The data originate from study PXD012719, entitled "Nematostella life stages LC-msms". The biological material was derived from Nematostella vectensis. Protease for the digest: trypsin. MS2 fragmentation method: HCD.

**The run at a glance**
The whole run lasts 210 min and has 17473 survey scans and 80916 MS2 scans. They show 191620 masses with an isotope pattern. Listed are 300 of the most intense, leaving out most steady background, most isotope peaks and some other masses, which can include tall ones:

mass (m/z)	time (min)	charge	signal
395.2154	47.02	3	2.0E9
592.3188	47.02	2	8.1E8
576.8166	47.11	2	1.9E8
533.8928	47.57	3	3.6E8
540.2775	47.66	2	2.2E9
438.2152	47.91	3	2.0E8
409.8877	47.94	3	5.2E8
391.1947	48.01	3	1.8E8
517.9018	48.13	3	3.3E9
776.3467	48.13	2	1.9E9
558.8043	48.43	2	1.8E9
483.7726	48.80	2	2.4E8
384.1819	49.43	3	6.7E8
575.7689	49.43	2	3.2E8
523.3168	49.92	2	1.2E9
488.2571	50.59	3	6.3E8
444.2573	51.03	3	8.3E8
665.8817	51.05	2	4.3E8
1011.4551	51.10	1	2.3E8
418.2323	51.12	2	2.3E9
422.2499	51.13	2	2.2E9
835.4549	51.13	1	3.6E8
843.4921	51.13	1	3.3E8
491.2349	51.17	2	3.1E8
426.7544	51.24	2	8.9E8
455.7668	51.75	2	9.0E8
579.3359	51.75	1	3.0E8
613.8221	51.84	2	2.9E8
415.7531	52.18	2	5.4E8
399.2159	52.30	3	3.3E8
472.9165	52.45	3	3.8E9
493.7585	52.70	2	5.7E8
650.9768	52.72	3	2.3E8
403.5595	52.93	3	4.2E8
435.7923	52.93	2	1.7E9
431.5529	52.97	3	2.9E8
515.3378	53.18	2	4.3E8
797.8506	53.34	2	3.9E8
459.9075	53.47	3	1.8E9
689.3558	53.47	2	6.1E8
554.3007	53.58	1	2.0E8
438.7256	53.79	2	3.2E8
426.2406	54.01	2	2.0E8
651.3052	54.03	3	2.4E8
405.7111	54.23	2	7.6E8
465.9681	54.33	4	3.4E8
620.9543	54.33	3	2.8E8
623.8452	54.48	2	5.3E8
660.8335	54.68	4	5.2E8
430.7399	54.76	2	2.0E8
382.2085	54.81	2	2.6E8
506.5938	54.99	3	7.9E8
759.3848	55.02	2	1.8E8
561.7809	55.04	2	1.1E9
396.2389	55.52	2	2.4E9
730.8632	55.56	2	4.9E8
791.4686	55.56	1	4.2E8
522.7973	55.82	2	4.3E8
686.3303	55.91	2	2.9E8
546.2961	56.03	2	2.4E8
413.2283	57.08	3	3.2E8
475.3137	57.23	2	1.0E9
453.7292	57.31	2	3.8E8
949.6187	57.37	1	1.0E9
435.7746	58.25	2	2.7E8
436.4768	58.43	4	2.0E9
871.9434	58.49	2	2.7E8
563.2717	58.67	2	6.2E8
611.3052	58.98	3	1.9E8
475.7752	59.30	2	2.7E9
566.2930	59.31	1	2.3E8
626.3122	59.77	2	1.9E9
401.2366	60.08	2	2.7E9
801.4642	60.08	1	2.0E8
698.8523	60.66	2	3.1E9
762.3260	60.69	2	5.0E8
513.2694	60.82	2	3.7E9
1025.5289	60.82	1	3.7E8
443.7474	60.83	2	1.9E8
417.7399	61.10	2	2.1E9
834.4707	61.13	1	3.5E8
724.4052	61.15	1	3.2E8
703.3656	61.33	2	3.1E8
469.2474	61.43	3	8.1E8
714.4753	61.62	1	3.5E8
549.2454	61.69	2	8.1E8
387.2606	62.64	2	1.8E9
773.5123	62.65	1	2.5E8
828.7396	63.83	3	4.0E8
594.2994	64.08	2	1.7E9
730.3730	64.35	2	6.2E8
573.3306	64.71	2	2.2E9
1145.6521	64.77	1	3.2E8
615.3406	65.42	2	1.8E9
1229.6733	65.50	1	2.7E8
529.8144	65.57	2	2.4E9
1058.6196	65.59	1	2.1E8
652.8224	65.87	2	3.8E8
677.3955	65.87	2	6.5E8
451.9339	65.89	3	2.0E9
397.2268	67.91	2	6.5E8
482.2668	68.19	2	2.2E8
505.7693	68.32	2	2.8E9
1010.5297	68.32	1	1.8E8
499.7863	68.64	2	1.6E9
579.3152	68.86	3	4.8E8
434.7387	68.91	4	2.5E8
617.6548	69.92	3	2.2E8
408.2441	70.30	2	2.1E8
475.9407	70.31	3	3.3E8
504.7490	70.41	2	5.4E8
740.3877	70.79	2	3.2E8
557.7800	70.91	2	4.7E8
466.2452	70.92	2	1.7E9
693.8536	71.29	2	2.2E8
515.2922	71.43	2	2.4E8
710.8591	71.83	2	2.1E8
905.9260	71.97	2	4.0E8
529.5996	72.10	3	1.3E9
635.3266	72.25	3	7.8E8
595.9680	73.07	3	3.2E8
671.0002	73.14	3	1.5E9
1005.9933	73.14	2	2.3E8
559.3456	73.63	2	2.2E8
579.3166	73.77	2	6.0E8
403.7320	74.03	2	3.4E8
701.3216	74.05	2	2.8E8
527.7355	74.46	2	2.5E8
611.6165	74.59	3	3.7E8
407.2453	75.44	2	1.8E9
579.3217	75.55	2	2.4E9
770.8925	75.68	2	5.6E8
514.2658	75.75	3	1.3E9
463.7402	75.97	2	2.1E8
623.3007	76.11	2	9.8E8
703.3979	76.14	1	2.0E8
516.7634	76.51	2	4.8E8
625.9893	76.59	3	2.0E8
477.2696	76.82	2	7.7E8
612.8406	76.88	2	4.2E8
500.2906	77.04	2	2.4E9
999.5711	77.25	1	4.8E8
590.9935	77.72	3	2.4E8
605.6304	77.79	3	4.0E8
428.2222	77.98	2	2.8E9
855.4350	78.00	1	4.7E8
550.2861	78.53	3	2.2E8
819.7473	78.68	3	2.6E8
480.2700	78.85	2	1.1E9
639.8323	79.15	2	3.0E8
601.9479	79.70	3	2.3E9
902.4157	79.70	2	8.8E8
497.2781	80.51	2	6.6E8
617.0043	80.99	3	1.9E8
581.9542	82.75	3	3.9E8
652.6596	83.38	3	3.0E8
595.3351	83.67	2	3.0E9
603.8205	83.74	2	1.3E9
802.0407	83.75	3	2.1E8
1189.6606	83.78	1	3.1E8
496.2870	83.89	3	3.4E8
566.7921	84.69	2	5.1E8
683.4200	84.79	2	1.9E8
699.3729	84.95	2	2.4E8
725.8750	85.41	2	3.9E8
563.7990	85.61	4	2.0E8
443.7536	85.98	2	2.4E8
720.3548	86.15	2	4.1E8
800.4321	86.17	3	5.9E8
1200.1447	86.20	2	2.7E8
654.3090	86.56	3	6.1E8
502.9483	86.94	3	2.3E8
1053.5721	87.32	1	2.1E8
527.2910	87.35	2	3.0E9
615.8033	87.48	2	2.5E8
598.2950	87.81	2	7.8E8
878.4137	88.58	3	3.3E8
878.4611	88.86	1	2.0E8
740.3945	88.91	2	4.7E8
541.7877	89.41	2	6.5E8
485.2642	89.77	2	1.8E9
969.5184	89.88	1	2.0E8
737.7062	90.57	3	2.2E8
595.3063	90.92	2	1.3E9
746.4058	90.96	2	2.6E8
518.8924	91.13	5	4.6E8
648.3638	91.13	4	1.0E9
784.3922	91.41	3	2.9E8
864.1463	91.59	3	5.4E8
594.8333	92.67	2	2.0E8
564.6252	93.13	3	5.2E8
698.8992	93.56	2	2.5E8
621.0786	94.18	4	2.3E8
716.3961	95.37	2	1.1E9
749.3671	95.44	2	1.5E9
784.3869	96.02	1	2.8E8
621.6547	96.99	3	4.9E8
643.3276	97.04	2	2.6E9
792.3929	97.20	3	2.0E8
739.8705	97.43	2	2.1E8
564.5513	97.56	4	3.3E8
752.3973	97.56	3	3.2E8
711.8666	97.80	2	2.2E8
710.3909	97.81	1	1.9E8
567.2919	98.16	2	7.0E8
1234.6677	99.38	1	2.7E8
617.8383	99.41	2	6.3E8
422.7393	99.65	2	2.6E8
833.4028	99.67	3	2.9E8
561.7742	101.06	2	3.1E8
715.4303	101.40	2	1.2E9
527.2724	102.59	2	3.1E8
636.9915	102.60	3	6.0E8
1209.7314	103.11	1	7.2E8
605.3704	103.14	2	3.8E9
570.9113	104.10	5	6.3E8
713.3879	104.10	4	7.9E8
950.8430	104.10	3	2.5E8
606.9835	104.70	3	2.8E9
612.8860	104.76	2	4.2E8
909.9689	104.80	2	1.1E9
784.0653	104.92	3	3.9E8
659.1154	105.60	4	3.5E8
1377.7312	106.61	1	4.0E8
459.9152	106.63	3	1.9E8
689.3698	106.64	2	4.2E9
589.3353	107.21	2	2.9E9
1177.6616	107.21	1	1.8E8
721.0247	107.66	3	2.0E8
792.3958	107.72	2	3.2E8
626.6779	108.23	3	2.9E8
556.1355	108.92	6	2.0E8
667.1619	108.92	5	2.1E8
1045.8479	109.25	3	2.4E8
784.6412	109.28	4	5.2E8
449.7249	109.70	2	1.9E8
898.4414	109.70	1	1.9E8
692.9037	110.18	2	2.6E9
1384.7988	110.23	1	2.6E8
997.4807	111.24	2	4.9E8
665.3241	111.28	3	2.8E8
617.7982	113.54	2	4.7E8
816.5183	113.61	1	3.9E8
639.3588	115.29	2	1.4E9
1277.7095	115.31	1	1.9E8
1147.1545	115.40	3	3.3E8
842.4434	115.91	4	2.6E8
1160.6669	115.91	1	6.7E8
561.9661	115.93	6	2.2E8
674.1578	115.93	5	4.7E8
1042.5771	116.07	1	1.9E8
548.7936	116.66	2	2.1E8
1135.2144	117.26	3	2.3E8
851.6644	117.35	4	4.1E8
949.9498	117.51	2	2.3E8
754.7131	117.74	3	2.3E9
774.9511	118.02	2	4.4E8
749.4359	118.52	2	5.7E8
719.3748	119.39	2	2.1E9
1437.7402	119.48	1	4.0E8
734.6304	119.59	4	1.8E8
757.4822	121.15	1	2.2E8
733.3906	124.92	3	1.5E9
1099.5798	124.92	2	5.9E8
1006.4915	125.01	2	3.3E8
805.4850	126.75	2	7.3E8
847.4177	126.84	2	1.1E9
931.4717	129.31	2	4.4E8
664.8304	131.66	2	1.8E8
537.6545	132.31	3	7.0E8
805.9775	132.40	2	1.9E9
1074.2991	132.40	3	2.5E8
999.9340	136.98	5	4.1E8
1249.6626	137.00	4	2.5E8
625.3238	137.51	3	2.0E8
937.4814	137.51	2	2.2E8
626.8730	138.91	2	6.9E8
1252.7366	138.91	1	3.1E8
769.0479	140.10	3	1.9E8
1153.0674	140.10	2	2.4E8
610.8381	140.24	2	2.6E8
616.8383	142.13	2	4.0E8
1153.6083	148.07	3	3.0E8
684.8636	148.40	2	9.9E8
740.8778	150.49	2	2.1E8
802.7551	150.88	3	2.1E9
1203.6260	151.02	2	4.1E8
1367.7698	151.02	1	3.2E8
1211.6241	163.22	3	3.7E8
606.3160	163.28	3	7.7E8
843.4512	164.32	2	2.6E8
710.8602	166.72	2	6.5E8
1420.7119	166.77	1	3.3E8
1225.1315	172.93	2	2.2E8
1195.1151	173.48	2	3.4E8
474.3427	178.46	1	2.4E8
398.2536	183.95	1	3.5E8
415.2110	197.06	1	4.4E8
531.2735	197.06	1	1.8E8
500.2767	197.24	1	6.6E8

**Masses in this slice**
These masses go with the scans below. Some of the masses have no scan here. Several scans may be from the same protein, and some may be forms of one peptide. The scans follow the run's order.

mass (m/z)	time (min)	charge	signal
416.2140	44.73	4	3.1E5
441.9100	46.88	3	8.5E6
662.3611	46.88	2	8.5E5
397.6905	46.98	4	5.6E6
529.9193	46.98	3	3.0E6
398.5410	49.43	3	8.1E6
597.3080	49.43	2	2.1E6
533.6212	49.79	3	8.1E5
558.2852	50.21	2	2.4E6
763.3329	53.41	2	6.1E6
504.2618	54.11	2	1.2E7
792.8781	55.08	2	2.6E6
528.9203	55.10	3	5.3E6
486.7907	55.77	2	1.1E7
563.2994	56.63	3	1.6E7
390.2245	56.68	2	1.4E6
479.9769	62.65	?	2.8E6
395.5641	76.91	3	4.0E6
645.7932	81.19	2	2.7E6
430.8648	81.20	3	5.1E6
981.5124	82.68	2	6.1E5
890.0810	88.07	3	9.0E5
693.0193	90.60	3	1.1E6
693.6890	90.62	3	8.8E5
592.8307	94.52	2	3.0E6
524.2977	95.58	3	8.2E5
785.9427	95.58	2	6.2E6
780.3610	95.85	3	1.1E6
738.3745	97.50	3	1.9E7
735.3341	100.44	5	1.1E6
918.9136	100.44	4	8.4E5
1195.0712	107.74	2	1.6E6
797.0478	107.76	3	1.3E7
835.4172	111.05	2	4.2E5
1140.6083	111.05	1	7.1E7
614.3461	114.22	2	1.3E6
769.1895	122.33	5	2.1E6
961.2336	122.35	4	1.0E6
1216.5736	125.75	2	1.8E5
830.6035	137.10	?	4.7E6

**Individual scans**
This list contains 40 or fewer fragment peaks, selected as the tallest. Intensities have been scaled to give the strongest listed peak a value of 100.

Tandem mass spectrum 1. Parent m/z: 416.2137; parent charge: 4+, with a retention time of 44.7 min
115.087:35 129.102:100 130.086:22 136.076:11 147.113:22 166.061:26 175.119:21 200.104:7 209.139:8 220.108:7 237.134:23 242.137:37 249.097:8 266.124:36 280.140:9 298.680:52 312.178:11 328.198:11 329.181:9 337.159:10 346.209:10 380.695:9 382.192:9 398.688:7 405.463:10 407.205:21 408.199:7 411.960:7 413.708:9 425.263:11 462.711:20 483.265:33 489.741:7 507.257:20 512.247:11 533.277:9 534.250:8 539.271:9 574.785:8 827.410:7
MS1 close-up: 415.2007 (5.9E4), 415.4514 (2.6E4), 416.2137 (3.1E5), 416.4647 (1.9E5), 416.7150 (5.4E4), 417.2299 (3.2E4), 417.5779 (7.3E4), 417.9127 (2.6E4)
Ions assigned: a1 = 115.087, y1-18 = 129.102, y1-17 = 130.086, y1 = 147.113, internal QA = 200.104, y4(2+) = 242.137, internal HQ = 266.124, b2 = 280.140, y5(2+) = 298.680, y3-18 = 328.198, y3-17 = 329.181, internal HQA = 337.159, y3 = 346.209, y13(4+) = 380.695, b3 = 408.199, precursor-17(4+) = 411.960, y7(2+) = 413.708, y4 = 483.265, y13(3+) = 507.257, y9-17(2+) = 533.277
ID: (carb)-VHQATQKDDIHQAK (moderate)
Protein: Uncharacterized protein (NEMVEDRAFT_v1g242245, A7S1R9), if the peptide is right

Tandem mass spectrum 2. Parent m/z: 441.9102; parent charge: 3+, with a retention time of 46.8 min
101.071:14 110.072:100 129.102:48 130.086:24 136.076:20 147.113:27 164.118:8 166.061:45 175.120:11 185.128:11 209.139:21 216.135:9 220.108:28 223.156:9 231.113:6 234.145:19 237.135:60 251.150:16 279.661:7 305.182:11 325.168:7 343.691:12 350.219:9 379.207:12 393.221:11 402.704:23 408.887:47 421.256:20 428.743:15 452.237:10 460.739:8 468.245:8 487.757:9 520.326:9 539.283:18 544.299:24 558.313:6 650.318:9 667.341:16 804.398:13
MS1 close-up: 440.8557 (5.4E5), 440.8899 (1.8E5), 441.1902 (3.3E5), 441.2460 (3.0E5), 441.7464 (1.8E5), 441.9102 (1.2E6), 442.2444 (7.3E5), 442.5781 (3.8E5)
Ions assigned: imm. Q = 101.071, imm. H = 110.072, y1-18 = 129.102, y1-17 = 130.086, imm. Y = 136.076, y1 = 147.113, internal LA = 185.128, a2 = 209.139, y2-18 = 216.135, internal HL-28 = 223.156, y2 = 234.145, b2 = 237.135, internal HL = 251.150, y3 = 305.182, y6-18(2+) = 325.168, b3 = 350.219, b7(2+) = 393.221, y7(2+) = 402.704, y11(3+) = 408.887, b4 = 421.256, b8(2+) = 428.743, y8(2+) = 452.237, y4 = 468.245, y9(2+) = 487.757, b5 = 520.326, y5 = 539.283, y10(2+) = 544.299, y6-17 = 650.318, y6 = 667.341, y7 = 804.398
ID: VHLAVHQAYASK (very high)
Protein: Uncharacterized protein (NEMVEDRAFT_v1g242245, A7S1R9)

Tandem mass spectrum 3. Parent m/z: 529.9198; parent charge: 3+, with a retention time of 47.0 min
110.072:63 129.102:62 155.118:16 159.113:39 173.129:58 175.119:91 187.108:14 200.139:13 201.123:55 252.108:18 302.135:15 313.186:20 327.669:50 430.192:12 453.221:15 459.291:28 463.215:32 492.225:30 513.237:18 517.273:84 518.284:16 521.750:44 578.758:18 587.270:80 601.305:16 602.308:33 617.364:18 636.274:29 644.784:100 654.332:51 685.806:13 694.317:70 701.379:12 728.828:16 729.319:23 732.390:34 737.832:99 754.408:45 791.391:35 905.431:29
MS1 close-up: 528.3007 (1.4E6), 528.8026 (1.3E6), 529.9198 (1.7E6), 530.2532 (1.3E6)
Ions assigned: imm. H = 110.072, internal SV-28 = 159.113, a2 = 173.129, y1 = 175.119, internal SV = 187.108, b2 = 201.123, internal HN = 252.108, internal SVD = 302.135, y6(2+) = 327.669, y11(3+) = 430.192, y8(2+) = 453.221, y12(3+) = 463.215, y13(3+) = 492.225, y9-17(2+) = 513.237, y5 = 517.273, y9(2+) = 521.750, y10-17(2+) = 578.758, y10(2+) = 587.270, y11-17(2+) = 636.274, y11(2+) = 644.784, y6 = 654.332, y12-17(2+) = 685.806, y12(2+) = 694.317, y13-18(2+) = 728.828, y13-17(2+) = 729.319, y13(2+) = 737.832, y7 = 791.391, y8 = 905.431
ID: LSVDMHNHHGAVDR (very high)
Protein: Uncharacterized protein (NEMVEDRAFT_v1g242245, A7S1R9)

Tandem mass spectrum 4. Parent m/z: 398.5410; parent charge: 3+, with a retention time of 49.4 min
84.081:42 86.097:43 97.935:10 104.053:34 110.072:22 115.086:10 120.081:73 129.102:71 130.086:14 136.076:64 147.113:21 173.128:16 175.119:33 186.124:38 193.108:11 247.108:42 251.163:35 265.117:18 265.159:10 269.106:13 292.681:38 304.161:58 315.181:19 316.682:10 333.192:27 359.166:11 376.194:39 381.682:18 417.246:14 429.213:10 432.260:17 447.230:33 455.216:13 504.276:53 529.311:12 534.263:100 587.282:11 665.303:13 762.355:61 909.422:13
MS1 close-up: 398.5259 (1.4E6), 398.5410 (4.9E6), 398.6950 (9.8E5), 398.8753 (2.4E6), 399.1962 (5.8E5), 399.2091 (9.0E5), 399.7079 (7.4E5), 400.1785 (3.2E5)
Ions assigned: imm. K-17 = 84.081, imm. M = 104.053, imm. F = 120.081, a2 = 129.102, y1 = 175.119, internal GK = 186.124, b5(2+) = 265.159, internal GKF = 333.192, y3-17 = 359.166, y3 = 376.194, y7(2+) = 381.682, y4-18 = 429.213, b4 = 432.260, y4 = 447.230, y8(2+) = 455.216, b5 = 529.311, y5 = 534.263, y6 = 665.303, y7 = 762.355, y8 = 909.422
ID: VGKFPMSANSR (very high)
Protein: Dihydrolipoyl dehydrogenase (NEMVEDRAFT_v1g177276, A7RFT6)

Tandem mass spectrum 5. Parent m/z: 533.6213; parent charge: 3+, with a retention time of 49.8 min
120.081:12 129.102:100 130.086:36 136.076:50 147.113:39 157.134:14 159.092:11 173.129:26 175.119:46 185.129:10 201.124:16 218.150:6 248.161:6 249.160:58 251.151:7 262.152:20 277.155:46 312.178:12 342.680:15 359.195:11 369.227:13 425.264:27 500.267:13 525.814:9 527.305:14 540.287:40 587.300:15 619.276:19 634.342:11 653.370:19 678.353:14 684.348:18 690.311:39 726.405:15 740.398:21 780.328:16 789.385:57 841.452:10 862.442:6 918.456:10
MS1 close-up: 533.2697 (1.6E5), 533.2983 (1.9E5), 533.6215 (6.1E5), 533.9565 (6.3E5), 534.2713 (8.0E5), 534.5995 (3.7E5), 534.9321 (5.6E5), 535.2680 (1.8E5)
Ions assigned: y1 = 175.119, y2 = 312.178, y3 = 425.264, y4 = 540.287, y5 = 653.370, y6 = 740.398, y7 = 841.452
ID: KITEATNTSIDIHR (very high)
Protein: K Homology domain-containing protein (NEMVEDRAFT_v1g247556, A7SUX0)

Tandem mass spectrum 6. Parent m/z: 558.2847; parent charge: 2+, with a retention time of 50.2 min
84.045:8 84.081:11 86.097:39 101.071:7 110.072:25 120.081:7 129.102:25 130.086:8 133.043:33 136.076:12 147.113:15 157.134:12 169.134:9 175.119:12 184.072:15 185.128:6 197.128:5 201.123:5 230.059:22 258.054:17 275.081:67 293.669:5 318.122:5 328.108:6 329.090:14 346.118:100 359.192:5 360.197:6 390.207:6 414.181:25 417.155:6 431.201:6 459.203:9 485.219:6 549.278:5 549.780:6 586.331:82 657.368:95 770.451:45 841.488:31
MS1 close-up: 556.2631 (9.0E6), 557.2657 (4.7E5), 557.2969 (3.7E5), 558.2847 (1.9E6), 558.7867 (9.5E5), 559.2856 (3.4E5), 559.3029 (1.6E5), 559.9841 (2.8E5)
Ions assigned: imm. L/I = 86.097, a1 = 133.043, internal AI-28 = 157.134, internal PV-28 = 169.134, y1 = 175.119, internal AI = 185.128, internal PV = 197.128, b2-17 = 258.054, b2 = 275.081, y6(2+) = 293.669, a3 = 318.122, b3-18 = 328.108, b3-17 = 329.090, b3 = 346.118, y4 = 390.207, b4 = 459.203, precursor-18(2+) = 549.278, precursor-18(2+)+i = 549.780, y6 = 586.331, y7 = 657.368, y8 = 770.451, y9 = 841.488
ID: C(cam)NAIAPVAGSR (very high)
Protein: Peroxisomal multifunctional enzyme type 2 (NEMVEDRAFT_v1g217427, A7STV7)

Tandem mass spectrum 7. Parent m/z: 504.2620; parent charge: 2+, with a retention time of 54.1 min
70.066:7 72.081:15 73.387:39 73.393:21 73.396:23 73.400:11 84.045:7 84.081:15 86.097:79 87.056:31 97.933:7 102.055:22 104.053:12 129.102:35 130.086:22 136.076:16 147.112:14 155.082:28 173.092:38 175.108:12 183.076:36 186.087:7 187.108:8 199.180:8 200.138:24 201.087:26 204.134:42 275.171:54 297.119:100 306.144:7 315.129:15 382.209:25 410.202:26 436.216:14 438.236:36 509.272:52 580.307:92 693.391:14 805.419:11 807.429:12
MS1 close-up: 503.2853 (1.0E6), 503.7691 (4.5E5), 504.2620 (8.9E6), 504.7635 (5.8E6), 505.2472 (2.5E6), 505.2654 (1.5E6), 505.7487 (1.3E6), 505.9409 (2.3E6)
Ions assigned: imm. E-18 = 84.045, imm. K-17 = 84.081, imm. L/I = 86.097, imm. N = 87.056, a1 = 102.055, y1-18 = 129.102, y1-17 = 130.086, imm. Y = 136.076, y1 = 147.112, a2 = 173.092, b2-18 = 183.076, internal AN = 186.087, y2-17 = 187.108, b2 = 201.087, y2 = 204.134, y3 = 275.171, b3-18 = 297.119, internal AAY = 306.144, b3 = 315.129, b4-18 = 410.202, y4 = 438.236, y5 = 509.272, y6 = 580.307, y7 = 693.391, y8 = 807.429
ID: EANLAAYAGK (very high)
Protein: Dihydrolipoyl dehydrogenase (NEMVEDRAFT_v1g177276, A7RFT6)

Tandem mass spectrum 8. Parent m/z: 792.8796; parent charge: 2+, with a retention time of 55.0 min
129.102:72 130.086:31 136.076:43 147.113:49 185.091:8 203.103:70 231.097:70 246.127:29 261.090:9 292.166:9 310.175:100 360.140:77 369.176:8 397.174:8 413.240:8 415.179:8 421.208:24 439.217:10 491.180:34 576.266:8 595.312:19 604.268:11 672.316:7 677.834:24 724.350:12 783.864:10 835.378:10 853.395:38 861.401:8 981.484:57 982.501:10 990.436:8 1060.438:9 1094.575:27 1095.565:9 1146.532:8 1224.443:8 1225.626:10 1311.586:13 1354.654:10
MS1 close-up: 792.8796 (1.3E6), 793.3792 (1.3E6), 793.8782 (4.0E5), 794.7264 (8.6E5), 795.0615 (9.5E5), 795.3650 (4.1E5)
Ions assigned: y1-18 = 129.102, y1-17 = 130.086, imm. Y = 136.076, y1 = 147.113, a2 = 203.103, b2 = 231.097, internal EM = 261.090, y2-18 = 292.166, y2 = 310.175, b3 = 360.140, internal EEGV = 415.179, y3-18 = 421.208, y3 = 439.217, b4 = 491.180, a5 = 576.266, y5 = 595.312, b5 = 604.268, y11(2+) = 677.834, y6 = 724.350, precursor-18(2+) = 783.864, y7-18 = 835.378, y7 = 853.395, b7 = 861.401, y8 = 981.484, b8 = 990.436, y9 = 1094.575, b10 = 1146.532, y10 = 1225.626, y11 = 1354.654
ID: TEEMLKEEGVEYK (very high)
Protein: Dihydrolipoyl dehydrogenase (NEMVEDRAFT_v1g177276, A7RFT6)

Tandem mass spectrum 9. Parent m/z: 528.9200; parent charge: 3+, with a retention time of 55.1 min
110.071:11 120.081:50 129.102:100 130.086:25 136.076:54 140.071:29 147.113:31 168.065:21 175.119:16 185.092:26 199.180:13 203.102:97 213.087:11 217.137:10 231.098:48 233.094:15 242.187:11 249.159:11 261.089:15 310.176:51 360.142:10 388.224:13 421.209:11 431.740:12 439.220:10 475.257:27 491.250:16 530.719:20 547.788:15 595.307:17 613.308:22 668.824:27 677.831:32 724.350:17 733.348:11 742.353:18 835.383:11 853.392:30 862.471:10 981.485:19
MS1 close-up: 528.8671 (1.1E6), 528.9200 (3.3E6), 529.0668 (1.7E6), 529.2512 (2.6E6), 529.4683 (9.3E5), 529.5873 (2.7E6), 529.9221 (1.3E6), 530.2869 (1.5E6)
Same neutral mass as scan 8, in a different charge state and at about the same time. Shared peaks include scan 8's y1, y2, y3, y5, y6, y7, y8 and y11(2+).
Ions assigned: y1-18 = 129.102, y1-17 = 130.086, imm. Y = 136.076, y1 = 147.113, a2 = 203.102, b2-18 = 213.087, b2 = 231.098, internal EM-28 = 233.094, internal LK = 242.187, internal EM = 261.089, y2 = 310.176, b3 = 360.142, y3-18 = 421.209, y3 = 439.220, y8(2+) = 491.250, y9(2+) = 547.788, y5 = 595.307, y10(2+) = 613.308, y11-18(2+) = 668.824, y11(2+) = 677.831, y6 = 724.350, y12-18(2+) = 733.348, y12(2+) = 742.353, y7-18 = 835.383, y7 = 853.392, y8 = 981.485
ID: TEEMLKEEGVEYK (very high)
Protein: Dihydrolipoyl dehydrogenase (NEMVEDRAFT_v1g177276, A7RFT6)

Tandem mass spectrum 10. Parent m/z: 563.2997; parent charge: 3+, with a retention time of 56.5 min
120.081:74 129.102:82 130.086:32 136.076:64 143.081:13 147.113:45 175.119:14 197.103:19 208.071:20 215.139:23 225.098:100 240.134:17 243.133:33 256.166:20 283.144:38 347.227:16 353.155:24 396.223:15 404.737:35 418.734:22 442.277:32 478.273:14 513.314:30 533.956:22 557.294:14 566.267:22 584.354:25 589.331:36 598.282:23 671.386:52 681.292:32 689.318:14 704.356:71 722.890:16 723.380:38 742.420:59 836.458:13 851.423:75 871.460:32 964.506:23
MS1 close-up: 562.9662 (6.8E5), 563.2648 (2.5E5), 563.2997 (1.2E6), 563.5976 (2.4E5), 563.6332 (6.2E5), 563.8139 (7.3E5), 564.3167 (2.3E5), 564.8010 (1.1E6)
Ions assigned: imm. F = 120.081, y1-18 = 129.102, y1-17 = 130.086, imm. Y = 136.076, y1 = 147.113, b8(2+) = 418.734, y4 = 478.273, precursor-17(3+) = 557.294, b8 = 836.458
ID: TVLGSSKYFPEHPPK picked at isotope +1 (very low); or GASVIRMLHQYIGDK (very low)
Protein: Pectin acetylesterase (NEMVEDRAFT_v1g86403, A7RLV4), if the peptide is right

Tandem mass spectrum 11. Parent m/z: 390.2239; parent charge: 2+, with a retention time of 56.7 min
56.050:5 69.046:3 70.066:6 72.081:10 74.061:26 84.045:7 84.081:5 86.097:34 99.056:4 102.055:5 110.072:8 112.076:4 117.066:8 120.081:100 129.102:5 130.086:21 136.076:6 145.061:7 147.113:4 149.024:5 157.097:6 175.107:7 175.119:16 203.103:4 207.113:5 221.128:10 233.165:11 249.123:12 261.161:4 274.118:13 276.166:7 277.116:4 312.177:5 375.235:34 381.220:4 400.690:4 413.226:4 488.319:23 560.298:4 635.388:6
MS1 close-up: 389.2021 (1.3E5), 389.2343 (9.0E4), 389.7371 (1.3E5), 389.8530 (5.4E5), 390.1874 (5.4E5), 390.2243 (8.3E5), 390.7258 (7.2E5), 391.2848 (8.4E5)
Ions assigned: imm. V = 72.081, imm. T = 74.061, imm. L/I = 86.097, a2 = 117.066, imm. F = 120.081, b2 = 145.061, y1 = 175.119, internal FL-28 = 233.165, internal FL = 261.161, b3-18 = 274.118, y2 = 276.166, y3 = 375.235, precursor-18(2+) = 381.220, y4 = 488.319, y5 = 635.388
ID: GSFLVTR (very high)
Protein: Peroxisomal multifunctional enzyme type 2 (NEMVEDRAFT_v1g217427, A7STV7)

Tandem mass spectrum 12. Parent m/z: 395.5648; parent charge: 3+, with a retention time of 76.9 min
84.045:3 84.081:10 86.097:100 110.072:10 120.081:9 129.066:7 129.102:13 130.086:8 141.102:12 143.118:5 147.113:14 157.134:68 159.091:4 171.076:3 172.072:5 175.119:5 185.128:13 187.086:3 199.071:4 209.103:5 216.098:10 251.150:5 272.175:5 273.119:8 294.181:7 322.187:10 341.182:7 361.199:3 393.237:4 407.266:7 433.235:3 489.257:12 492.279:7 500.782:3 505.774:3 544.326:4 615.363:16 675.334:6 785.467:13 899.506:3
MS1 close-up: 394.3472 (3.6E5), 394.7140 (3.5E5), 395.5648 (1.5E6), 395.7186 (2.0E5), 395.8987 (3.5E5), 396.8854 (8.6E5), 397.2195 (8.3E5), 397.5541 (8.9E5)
Ions assigned: imm. K-17 = 84.081, imm. L/I = 86.097, imm. H = 110.072, imm. F = 120.081, y1-18 = 129.102, y1-17 = 130.086, y1 = 147.113, a2 = 157.134, internal NG = 172.072, b2 = 185.128, internal AH = 209.103, internal TN = 216.098, internal HL = 251.150, internal TNG = 273.119, y2 = 294.181, internal IAH = 322.187, y7(2+) = 393.237, y3 = 407.266, y9(2+) = 500.782, y4 = 544.326, y5 = 615.363, y7 = 785.467, y8 = 899.506
ID: ALTNGIAHLFK (very high)
Protein: Dihydrolipoyl dehydrogenase (NEMVEDRAFT_v1g177276, A7RFT6)

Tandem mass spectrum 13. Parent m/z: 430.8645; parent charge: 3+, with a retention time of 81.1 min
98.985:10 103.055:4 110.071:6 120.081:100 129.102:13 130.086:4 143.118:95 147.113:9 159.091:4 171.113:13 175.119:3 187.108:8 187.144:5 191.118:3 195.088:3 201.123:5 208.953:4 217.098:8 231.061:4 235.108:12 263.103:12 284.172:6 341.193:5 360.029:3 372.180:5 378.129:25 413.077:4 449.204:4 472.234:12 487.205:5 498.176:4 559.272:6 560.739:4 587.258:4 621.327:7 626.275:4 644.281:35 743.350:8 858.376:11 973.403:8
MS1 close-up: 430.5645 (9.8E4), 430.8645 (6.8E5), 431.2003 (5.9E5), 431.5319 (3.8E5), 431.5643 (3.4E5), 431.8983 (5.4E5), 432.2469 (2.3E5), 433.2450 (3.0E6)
Ions assigned: imm. H = 110.071, imm. F = 120.081, y1-18 = 129.102, y1-17 = 130.086, a2 = 143.118, y1 = 147.113, b2 = 171.113, internal GH = 195.088, internal DD = 231.061, internal FD-28 = 235.108, internal FD = 263.103, y2 = 284.172, y3 = 341.193, y7(2+) = 372.180, internal FDD = 378.129, y4 = 472.234, y9(2+) = 487.205, y10(2+) = 560.739, y5 = 587.258, y6-18 = 626.275, y6 = 644.281, y7 = 743.350, y8 = 858.376, y9 = 973.403
ID: GLFDDVGDMGHK (very high)
Protein: Uncharacterized protein (NEMVEDRAFT_v1g242245, A7S1R9)

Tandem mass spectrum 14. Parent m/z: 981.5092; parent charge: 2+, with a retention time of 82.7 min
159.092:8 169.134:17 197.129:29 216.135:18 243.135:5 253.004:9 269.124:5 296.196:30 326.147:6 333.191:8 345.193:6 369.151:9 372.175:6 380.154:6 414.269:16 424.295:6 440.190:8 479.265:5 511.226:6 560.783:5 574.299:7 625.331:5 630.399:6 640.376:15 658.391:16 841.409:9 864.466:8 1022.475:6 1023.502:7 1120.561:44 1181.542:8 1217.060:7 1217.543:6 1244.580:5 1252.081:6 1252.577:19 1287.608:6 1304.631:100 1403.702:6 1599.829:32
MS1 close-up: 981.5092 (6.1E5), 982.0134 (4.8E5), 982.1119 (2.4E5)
Ions assigned: imm. W = 159.092, internal PVV = 296.196, y2 = 333.191, b3-18 = 345.193, internal KPVV = 424.295, internal PGQTIQ = 625.331, a6 = 630.399, b6-18 = 640.376, b6 = 658.391, y15(2+) = 864.466, y11-17 = 1287.608, y11 = 1304.631, y12 = 1403.702, y14 = 1599.829
ID: FSKPVVPGQTIQTDMWK (high)
Protein: Peroxisomal multifunctional enzyme type 2 (NEMVEDRAFT_v1g217427, A7STV7)

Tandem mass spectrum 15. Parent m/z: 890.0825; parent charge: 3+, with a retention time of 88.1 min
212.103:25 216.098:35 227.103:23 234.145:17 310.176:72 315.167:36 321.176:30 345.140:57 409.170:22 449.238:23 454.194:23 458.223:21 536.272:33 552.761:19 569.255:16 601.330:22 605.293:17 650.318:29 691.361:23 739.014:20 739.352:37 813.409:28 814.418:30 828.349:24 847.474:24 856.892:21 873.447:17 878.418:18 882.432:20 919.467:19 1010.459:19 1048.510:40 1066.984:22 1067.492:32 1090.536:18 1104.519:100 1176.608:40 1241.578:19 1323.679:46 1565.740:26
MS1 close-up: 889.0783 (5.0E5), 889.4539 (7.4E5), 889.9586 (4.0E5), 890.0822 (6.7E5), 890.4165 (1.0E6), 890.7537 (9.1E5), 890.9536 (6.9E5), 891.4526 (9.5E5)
Ions assigned: y2 = 310.176, internal KGE = 315.167, b4 = 454.194, y4 = 536.272, y9(2+) = 552.761, internal PEIDN = 569.255, y5 = 650.318, b7 = 828.349, y14(2+) = 856.892, y7 = 878.418, b18(2+) = 1066.984, b18(2+)+i = 1067.492, y9 = 1104.519, y10 = 1241.578
ID: (pyro)-QIDNPNYKGEWVHPEIDNPEYK (high)
Protein: Calreticulin (NEMVEDRAFT_v1g61368, A7RK57)

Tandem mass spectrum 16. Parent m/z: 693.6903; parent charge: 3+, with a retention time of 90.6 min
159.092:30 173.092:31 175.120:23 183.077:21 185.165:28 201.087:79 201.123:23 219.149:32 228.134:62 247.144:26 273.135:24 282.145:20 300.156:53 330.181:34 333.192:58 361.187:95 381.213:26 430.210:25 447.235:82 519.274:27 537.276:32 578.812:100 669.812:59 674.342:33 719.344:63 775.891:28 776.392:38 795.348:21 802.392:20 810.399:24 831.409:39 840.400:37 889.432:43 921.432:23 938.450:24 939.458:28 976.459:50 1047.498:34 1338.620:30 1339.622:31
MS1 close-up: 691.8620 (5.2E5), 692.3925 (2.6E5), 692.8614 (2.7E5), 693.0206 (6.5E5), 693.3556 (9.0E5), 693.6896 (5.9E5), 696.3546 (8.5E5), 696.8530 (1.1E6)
Ions assigned: a2 = 173.092, y1 = 175.120, b2-18 = 183.077, b2 = 201.087, internal VQ = 228.134, b3-18 = 282.145, b3 = 300.156, b4-18 = 381.213, y4 = 537.276, y12(2+) = 669.812, y5 = 674.342, y13(2+) = 719.344, y14(2+) = 775.891, y14(2+)+i = 776.392, y6 = 802.392, y15-17(2+) = 831.409, y7 = 889.432, y8 = 976.459, y9 = 1047.498, y12 = 1338.620, y12+i = 1339.622
ID: EAVVQIVGSFASSQHAQYR picked at isotope +2 (very high)
Protein: K Homology domain-containing protein (NEMVEDRAFT_v1g247556, A7SUX0)

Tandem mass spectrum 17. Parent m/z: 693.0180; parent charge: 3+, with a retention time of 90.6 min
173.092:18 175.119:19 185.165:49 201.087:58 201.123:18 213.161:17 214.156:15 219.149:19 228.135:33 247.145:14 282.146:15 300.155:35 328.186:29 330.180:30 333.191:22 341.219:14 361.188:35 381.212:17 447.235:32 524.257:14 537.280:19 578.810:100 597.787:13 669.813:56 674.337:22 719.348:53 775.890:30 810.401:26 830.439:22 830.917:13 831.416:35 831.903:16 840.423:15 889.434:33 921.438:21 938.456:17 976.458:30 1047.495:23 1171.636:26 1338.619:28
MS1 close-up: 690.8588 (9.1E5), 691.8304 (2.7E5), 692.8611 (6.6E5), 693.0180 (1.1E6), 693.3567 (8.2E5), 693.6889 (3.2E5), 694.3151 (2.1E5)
Ions assigned: a2 = 173.092, y1 = 175.119, internal IV-28 = 185.165, b2 = 201.087, internal IV = 213.161, internal VQ = 228.135, b3-18 = 282.146, b3 = 300.155, internal VQI = 341.219, b4-18 = 381.212, y9(2+) = 524.257, y4 = 537.280, y10(2+) = 597.787, y12(2+) = 669.813, y5 = 674.337, y13(2+) = 719.348, y14(2+) = 775.890, y15-18(2+) = 830.917, y7 = 889.434, y8 = 976.458, y9 = 1047.495, y12 = 1338.619
ID: EAVVQIVGSFASSQHAQYR (very high)
Protein: K Homology domain-containing protein (NEMVEDRAFT_v1g247556, A7SUX0)

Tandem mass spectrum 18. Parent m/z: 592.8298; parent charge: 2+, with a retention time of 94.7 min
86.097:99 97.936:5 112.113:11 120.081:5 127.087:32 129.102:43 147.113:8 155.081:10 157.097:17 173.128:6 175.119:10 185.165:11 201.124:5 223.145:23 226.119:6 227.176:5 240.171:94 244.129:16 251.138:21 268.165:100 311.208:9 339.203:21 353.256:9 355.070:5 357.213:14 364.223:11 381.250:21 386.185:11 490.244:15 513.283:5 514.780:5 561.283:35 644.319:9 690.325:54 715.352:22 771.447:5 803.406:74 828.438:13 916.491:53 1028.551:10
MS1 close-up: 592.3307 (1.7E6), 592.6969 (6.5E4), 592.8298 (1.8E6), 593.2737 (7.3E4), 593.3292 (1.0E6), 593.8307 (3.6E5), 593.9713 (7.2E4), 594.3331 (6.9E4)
Ions assigned: imm. L/I = 86.097, a1 = 129.102, y1 = 147.113, b1 = 157.097, b2-18 = 226.119, b2 = 244.129, b3-18 = 339.203, b3 = 357.213, y5 = 513.283, y10(2+) = 514.780, y6 = 644.319, y7 = 715.352, y8 = 828.438, y10 = 1028.551
ID: (carb)-ISLLAMHAASK (moderate)
Protein: Uncharacterized protein (NEMVEDRAFT_v1g242245, A7S1R9), if the peptide is right

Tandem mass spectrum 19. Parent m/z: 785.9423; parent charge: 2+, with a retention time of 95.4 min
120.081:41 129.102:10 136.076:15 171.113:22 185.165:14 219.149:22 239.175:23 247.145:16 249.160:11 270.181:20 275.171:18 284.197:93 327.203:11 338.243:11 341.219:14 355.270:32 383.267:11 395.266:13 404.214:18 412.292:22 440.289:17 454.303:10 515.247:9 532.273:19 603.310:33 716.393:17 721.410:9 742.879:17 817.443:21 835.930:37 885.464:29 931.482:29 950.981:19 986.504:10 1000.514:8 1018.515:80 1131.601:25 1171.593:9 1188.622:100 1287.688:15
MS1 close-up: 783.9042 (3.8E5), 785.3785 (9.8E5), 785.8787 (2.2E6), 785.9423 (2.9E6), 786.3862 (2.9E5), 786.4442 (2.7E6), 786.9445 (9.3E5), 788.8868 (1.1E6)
Ions assigned: y1-18 = 129.102, b2 = 171.113, internal GLV = 270.181, y3 = 275.171, b3 = 284.197, internal GLVG = 327.203, a4 = 355.270, b4 = 383.267, y4 = 404.214, a5 = 412.292, b5 = 440.289, y5-17 = 515.247, y5 = 532.273, y6 = 603.310, y7 = 716.393, y8 = 817.443, y9 = 931.482, y10-18 = 1000.514, y10 = 1018.515, y11 = 1131.601, y12-17 = 1171.593, y12 = 1188.622, y13 = 1287.688
ID: LGLVGLSNTLAQEGAK (very high)
Protein: Peroxisomal multifunctional enzyme type 2 (NEMVEDRAFT_v1g217427, A7STV7)

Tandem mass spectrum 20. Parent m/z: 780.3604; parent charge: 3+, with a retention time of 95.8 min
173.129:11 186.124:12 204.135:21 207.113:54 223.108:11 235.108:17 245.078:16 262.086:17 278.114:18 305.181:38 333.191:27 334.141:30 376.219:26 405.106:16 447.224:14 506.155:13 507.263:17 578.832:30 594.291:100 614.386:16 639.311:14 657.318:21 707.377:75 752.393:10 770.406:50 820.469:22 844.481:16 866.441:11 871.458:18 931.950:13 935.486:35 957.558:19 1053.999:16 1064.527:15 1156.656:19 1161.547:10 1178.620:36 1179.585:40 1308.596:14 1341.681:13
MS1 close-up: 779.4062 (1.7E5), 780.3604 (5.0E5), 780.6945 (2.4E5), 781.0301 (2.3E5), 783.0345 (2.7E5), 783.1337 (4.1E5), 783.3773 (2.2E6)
Ions assigned: y2-18 = 186.124, y2 = 204.135, internal ED = 245.078, internal TC(cam) = 262.086, y3 = 305.181, y4 = 376.219, internal C(cam)ED = 405.106, internal TC(cam)ED = 506.155, y5 = 507.263, y6 = 594.291, b7-18 = 639.311, b7 = 657.318, y7 = 707.377, b8-18 = 752.393, b8 = 770.406, y8 = 820.469, b9 = 871.458, y9 = 935.486, y10 = 1064.527, y11-18 = 1161.547, y12 = 1308.596
ID: GGKPDTTITC(cam)EDEDLISMATGK (very high)
Protein: Peroxisomal multifunctional enzyme type 2 (NEMVEDRAFT_v1g217427, A7STV7)

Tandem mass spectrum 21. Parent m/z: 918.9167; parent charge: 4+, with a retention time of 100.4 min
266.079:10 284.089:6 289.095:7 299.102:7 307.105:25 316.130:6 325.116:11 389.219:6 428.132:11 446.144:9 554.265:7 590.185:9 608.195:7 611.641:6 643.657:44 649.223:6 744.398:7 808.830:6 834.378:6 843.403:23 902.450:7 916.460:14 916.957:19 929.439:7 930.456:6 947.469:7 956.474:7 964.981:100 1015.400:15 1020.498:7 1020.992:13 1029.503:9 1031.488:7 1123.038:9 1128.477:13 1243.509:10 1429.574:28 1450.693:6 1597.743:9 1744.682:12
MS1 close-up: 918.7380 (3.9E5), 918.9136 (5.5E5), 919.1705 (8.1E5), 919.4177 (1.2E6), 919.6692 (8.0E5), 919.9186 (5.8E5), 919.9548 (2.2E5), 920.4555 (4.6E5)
Ions assigned: internal EW = 316.130, internal PPMID = 554.265, y16(3+) = 643.657, y6 = 744.398, y15(2+) = 916.460, y15(2+)+i = 916.957, y16-17(2+) = 956.474, y16(2+) = 964.981, b8 = 1015.400, y17-18(2+) = 1020.498, y17-17(2+) = 1020.992, y17(2+) = 1029.503, b9 = 1128.477, b10 = 1243.509, b12 = 1429.574, b14 = 1744.682
ID: KPEDWDDEIDGEWEPPMIDNPEYKGEWKPK (high)
Protein: Calreticulin (NEMVEDRAFT_v1g61368, A7RK57)

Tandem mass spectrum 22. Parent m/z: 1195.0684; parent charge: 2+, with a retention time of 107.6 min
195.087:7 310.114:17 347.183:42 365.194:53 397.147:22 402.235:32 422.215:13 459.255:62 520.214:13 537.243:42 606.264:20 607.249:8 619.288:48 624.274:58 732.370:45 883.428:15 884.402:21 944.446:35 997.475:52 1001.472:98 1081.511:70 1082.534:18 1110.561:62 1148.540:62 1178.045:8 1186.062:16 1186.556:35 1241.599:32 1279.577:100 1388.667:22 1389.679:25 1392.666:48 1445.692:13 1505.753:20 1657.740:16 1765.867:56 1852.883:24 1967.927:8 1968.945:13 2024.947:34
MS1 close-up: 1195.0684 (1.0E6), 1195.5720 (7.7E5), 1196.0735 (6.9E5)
Ions assigned: internal HG = 195.087, internal HGD = 310.114, b3-18 = 347.183, b3 = 365.194, internal HGDS = 397.147, y4 = 402.235, b4 = 422.215, y5 = 459.255, b5-17 = 520.214, b5 = 537.243, b6-18 = 606.264, b6-17 = 607.249, y6 = 619.288, b6 = 624.274, y7 = 732.370, y16(2+) = 883.428, y9 = 944.446, b9 = 997.475, y10 = 1001.472, y20(2+) = 1081.511, b10 = 1110.561, y11 = 1148.540, precursor-18(2+) = 1186.062, precursor-17(2+) = 1186.556, b11 = 1241.599, y12 = 1279.577, b12 = 1388.667, b12+i = 1389.679, y13 = 1392.666, b13 = 1445.692, y14 = 1505.753, y16 = 1765.867, y17 = 1852.883, y18 = 1967.927, y18+i = 1968.945, y19 = 2024.947
ID: NLHGDSPYLIMFGPDIC(cam)GPGTK (very high)
Protein: Calreticulin (NEMVEDRAFT_v1g61368, A7RK57)

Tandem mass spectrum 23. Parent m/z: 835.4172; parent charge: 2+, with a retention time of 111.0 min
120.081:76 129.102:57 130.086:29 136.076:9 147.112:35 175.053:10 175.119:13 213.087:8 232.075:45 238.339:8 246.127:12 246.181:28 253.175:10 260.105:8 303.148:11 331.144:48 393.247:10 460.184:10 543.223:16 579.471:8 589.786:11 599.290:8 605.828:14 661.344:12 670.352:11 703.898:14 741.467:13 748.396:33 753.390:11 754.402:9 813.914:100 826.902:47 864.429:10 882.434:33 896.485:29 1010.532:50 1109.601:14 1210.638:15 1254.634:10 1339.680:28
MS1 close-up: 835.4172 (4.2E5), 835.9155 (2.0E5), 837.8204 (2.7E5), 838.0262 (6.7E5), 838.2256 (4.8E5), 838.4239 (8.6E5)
Ions assigned: imm. F = 120.081, y1-18 = 129.102, y1-17 = 130.086, y1 = 147.112, b1 = 175.053, b2 = 232.075, y2 = 246.181, internal MQ = 260.105, a3 = 303.148, b3 = 331.144, y3 = 393.247, b4 = 460.184, b5-18 = 543.223, y10(2+) = 605.828, y11-18(2+) = 661.344, y11(2+) = 670.352, y13(2+) = 748.396, y6 = 753.390, precursor-17(2+) = 826.902, y7-18 = 864.429, y7 = 882.434, y8 = 1010.532, y9 = 1109.601, y10 = 1210.638, y11 = 1339.680
ID: (carb)-MGVETVKETMQFVK (high)
Protein: Uncharacterized protein (NEMVEDRAFT_v1g242245, A7S1R9)

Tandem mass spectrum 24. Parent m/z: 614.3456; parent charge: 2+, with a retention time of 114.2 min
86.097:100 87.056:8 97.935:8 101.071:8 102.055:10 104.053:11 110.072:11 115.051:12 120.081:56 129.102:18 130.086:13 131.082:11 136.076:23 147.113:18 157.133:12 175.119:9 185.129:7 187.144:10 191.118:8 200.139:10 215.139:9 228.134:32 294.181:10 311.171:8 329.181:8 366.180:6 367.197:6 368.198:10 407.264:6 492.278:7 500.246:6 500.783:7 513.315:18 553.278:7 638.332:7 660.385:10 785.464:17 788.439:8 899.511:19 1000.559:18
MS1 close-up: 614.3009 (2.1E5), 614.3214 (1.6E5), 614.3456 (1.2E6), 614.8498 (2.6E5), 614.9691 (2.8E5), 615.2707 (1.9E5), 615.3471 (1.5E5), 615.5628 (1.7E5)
Compared with scan 12, the neutral mass is about 43.00 Da heavier. The peaks in common include scan 12's y1, y2, y3, y7, y8 and y9(2+). Moved by the same mass: that scan's b2 to 228.134.
Ions assigned: imm. L/I = 86.097, a1 = 87.056, imm. H = 110.072, b1 = 115.051, imm. F = 120.081, y1-18 = 129.102, y1-17 = 130.086, y1 = 147.113, internal IA-28 = 157.133, internal IA = 185.129, internal LT-28 = 187.144, a2 = 200.139, internal LT = 215.139, b2 = 228.134, y2 = 294.181, b3-18 = 311.171, b3 = 329.181, y3 = 407.264, b5 = 500.246, y9(2+) = 500.783, y7 = 785.464, y8 = 899.511, y9 = 1000.559
ID: (carb)-ALTNGIAHLFK (high)
Protein: Dihydrolipoyl dehydrogenase (NEMVEDRAFT_v1g177276, A7RFT6)

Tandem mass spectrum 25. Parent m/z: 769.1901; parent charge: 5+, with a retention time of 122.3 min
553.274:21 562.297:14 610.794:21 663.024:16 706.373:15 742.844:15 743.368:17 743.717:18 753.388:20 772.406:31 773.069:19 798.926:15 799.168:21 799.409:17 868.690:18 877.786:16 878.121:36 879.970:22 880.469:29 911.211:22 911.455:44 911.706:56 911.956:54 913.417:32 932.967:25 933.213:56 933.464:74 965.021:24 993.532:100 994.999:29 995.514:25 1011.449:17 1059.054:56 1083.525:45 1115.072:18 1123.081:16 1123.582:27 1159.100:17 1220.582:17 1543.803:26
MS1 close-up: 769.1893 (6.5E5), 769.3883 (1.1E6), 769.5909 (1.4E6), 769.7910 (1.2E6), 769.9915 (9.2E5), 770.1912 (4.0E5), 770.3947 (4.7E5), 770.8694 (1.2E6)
Ions assigned: y5 = 553.274, internal PLHVD = 562.297, y11(2+) = 610.794, y20(3+) = 706.373, y7 = 753.388, y14(2+) = 772.406, y25(3+) = 877.786, y25(3+)+i = 878.121, y16(2+) = 879.970, y16(2+)+i = 880.469, y8 = 913.417, y18(2+) = 965.021, y19(2+) = 993.532, y20(2+) = 1059.054, y10 = 1083.525, y21(2+) = 1123.081, y21(2+)+i = 1123.582, y11 = 1220.582, y14 = 1543.803
ID: LSGDYNPLHVDPAFAQMGGLSKPILHGLC(cam)SLGYSAR (high)
Protein: Peroxisomal multifunctional enzyme type 2 (NEMVEDRAFT_v1g217427, A7STV7)

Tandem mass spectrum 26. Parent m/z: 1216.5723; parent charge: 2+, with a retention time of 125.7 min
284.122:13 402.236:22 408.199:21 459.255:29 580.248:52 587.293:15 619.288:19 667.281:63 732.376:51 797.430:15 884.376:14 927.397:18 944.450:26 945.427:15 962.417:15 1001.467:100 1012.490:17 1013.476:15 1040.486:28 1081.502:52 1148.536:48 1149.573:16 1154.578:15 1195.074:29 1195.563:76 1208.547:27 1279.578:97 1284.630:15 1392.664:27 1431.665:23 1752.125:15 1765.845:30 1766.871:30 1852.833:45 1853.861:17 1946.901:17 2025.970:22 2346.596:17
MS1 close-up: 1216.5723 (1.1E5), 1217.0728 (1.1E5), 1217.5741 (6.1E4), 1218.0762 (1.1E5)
Against scan 22, this peptide measures about 43.01 Da heavier. Shared peaks include that scan's y7, y9, y10, y11, y12, y13, y16 and y20(2+). Moved by the same mass: that scan's b3 to 408.199, b5 to 580.248, b6 to 667.281, b9 to 1040.486, b12 to 1431.665.
Ions assigned: y4 = 402.236, b3 = 408.199, y5 = 459.255, b5 = 580.248, y6 = 619.288, b6 = 667.281, y7 = 732.376, b8 = 927.397, y9 = 944.450, y10 = 1001.467, a9 = 1012.490, b9 = 1040.486, y20(2+) = 1081.502, y11 = 1148.536, y12 = 1279.578, y13 = 1392.664, b12 = 1431.665, y16 = 1765.845
ID: (carb)-NLHGDSPYLIMFGPDIC(cam)GPGTK (high)
Protein: Calreticulin (NEMVEDRAFT_v1g61368, A7RK57)

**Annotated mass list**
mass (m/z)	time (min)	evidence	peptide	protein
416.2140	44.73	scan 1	(carb)-VHQATQKDDIHQAK (uncertain)	Uncharacterized protein (A7S1R9), if the peptide is right
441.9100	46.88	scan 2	VHLAVHQAYASK	Uncharacterized protein (A7S1R9)
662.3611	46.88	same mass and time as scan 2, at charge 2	VHLAVHQAYASK	Uncharacterized protein (A7S1R9)
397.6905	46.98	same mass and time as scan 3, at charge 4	LSVDMHNHHGAVDR	Uncharacterized protein (A7S1R9)
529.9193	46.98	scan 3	LSVDMHNHHGAVDR	Uncharacterized protein (A7S1R9)
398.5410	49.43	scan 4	VGKFPMSANSR	Dihydrolipoyl dehydrogenase (A7RFT6)
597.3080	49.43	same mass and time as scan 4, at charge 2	VGKFPMSANSR	Dihydrolipoyl dehydrogenase (A7RFT6)
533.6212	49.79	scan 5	KITEATNTSIDIHR	K Homology domain-containing protein (A7SUX0)
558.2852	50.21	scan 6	C(cam)NAIAPVAGSR	Peroxisomal multifunctional enzyme type 2 (A7STV7)
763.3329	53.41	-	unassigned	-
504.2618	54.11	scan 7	EANLAAYAGK	Dihydrolipoyl dehydrogenase (A7RFT6)
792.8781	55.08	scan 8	TEEMLKEEGVEYK	Dihydrolipoyl dehydrogenase (A7RFT6)
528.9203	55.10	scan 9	TEEMLKEEGVEYK	Dihydrolipoyl dehydrogenase (A7RFT6)
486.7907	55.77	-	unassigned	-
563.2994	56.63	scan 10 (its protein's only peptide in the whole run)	TVLGSSKYFPEHPPK picked at isotope +1 (only a guess)	Pectin acetylesterase (A7RLV4), if the peptide is right (rests on one peptide)
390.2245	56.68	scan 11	GSFLVTR	Peroxisomal multifunctional enzyme type 2 (A7STV7)
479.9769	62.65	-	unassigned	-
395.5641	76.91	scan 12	ALTNGIAHLFK	Dihydrolipoyl dehydrogenase (A7RFT6)
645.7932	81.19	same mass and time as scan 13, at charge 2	GLFDDVGDMGHK	Uncharacterized protein (A7S1R9)
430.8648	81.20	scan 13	GLFDDVGDMGHK	Uncharacterized protein (A7S1R9)
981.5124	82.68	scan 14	FSKPVVPGQTIQTDMWK	Peroxisomal multifunctional enzyme type 2 (A7STV7)
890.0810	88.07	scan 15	(pyro)-QIDNPNYKGEWVHPEIDNPEYK	Calreticulin (A7RK57)
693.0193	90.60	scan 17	EAVVQIVGSFASSQHAQYR	K Homology domain-containing protein (A7SUX0)
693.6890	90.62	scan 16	EAVVQIVGSFASSQHAQYR picked at isotope +2	K Homology domain-containing protein (A7SUX0)
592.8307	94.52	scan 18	(carb)-ISLLAMHAASK (uncertain)	Uncharacterized protein (A7S1R9), if the peptide is right
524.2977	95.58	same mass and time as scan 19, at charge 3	LGLVGLSNTLAQEGAK	Peroxisomal multifunctional enzyme type 2 (A7STV7)
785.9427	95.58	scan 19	LGLVGLSNTLAQEGAK	Peroxisomal multifunctional enzyme type 2 (A7STV7)
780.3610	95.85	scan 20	GGKPDTTITC(cam)EDEDLISMATGK	Peroxisomal multifunctional enzyme type 2 (A7STV7)
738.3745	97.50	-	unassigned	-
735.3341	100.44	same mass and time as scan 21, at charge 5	KPEDWDDEIDGEWEPPMIDNPEYKGEWKPK	Calreticulin (A7RK57)
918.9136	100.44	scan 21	KPEDWDDEIDGEWEPPMIDNPEYKGEWKPK	Calreticulin (A7RK57)
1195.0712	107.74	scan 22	NLHGDSPYLIMFGPDIC(cam)GPGTK	Calreticulin (A7RK57)
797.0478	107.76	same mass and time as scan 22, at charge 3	NLHGDSPYLIMFGPDIC(cam)GPGTK	Calreticulin (A7RK57)
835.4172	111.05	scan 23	(carb)-MGVETVKETMQFVK	Uncharacterized protein (A7S1R9)
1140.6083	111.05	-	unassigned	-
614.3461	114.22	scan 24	(carb)-ALTNGIAHLFK	Dihydrolipoyl dehydrogenase (A7RFT6)
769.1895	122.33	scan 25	LSGDYNPLHVDPAFAQMGGLSKPILHGLC(cam)SLGYSAR	Peroxisomal multifunctional enzyme type 2 (A7STV7)
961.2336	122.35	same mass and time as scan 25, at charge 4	LSGDYNPLHVDPAFAQMGGLSKPILHGLC(cam)SLGYSAR	Peroxisomal multifunctional enzyme type 2 (A7STV7)
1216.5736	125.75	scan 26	(carb)-NLHGDSPYLIMFGPDIC(cam)GPGTK	Calreticulin (A7RK57)
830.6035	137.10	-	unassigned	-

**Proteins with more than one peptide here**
- Scans 2, 3, 13 and 23: 4 peptides of Uncharacterized protein (NEMVEDRAFT_v1g242245, A7S1R9). These scans cover residues 211-222, 265-278, 301-314 and 329-340 of its 347 residues. Scans 1 and 18 may belong here too.
- Scans 4, 7, 8, 9, 12 and 24: 4 peptides of Dihydrolipoyl dehydrogenase (NEMVEDRAFT_v1g177276, A7RFT6). These scans cover residues 135-145, 407-430 and 498-507 of its 511 residues.
- Scans 5, 16 and 17: 2 peptides of K Homology domain-containing protein (NEMVEDRAFT_v1g247556, A7SUX0). These scans cover residues 101-114 and 464-482 of its 853 residues.
- Scans 6, 11, 14, 19, 20 and 25: 6 peptides of Peroxisomal multifunctional enzyme type 2 (NEMVEDRAFT_v1g217427, A7STV7). These scans cover residues 127-133, 170-185, 190-200, 499-534, 555-571 and 670-691 of its 725 residues.
- Scans 15, 21, 22 and 26: 3 peptides of Calreticulin (NEMVEDRAFT_v1g61368, A7RK57). These scans cover residues 92-113 and 220-271 of its 366 residues.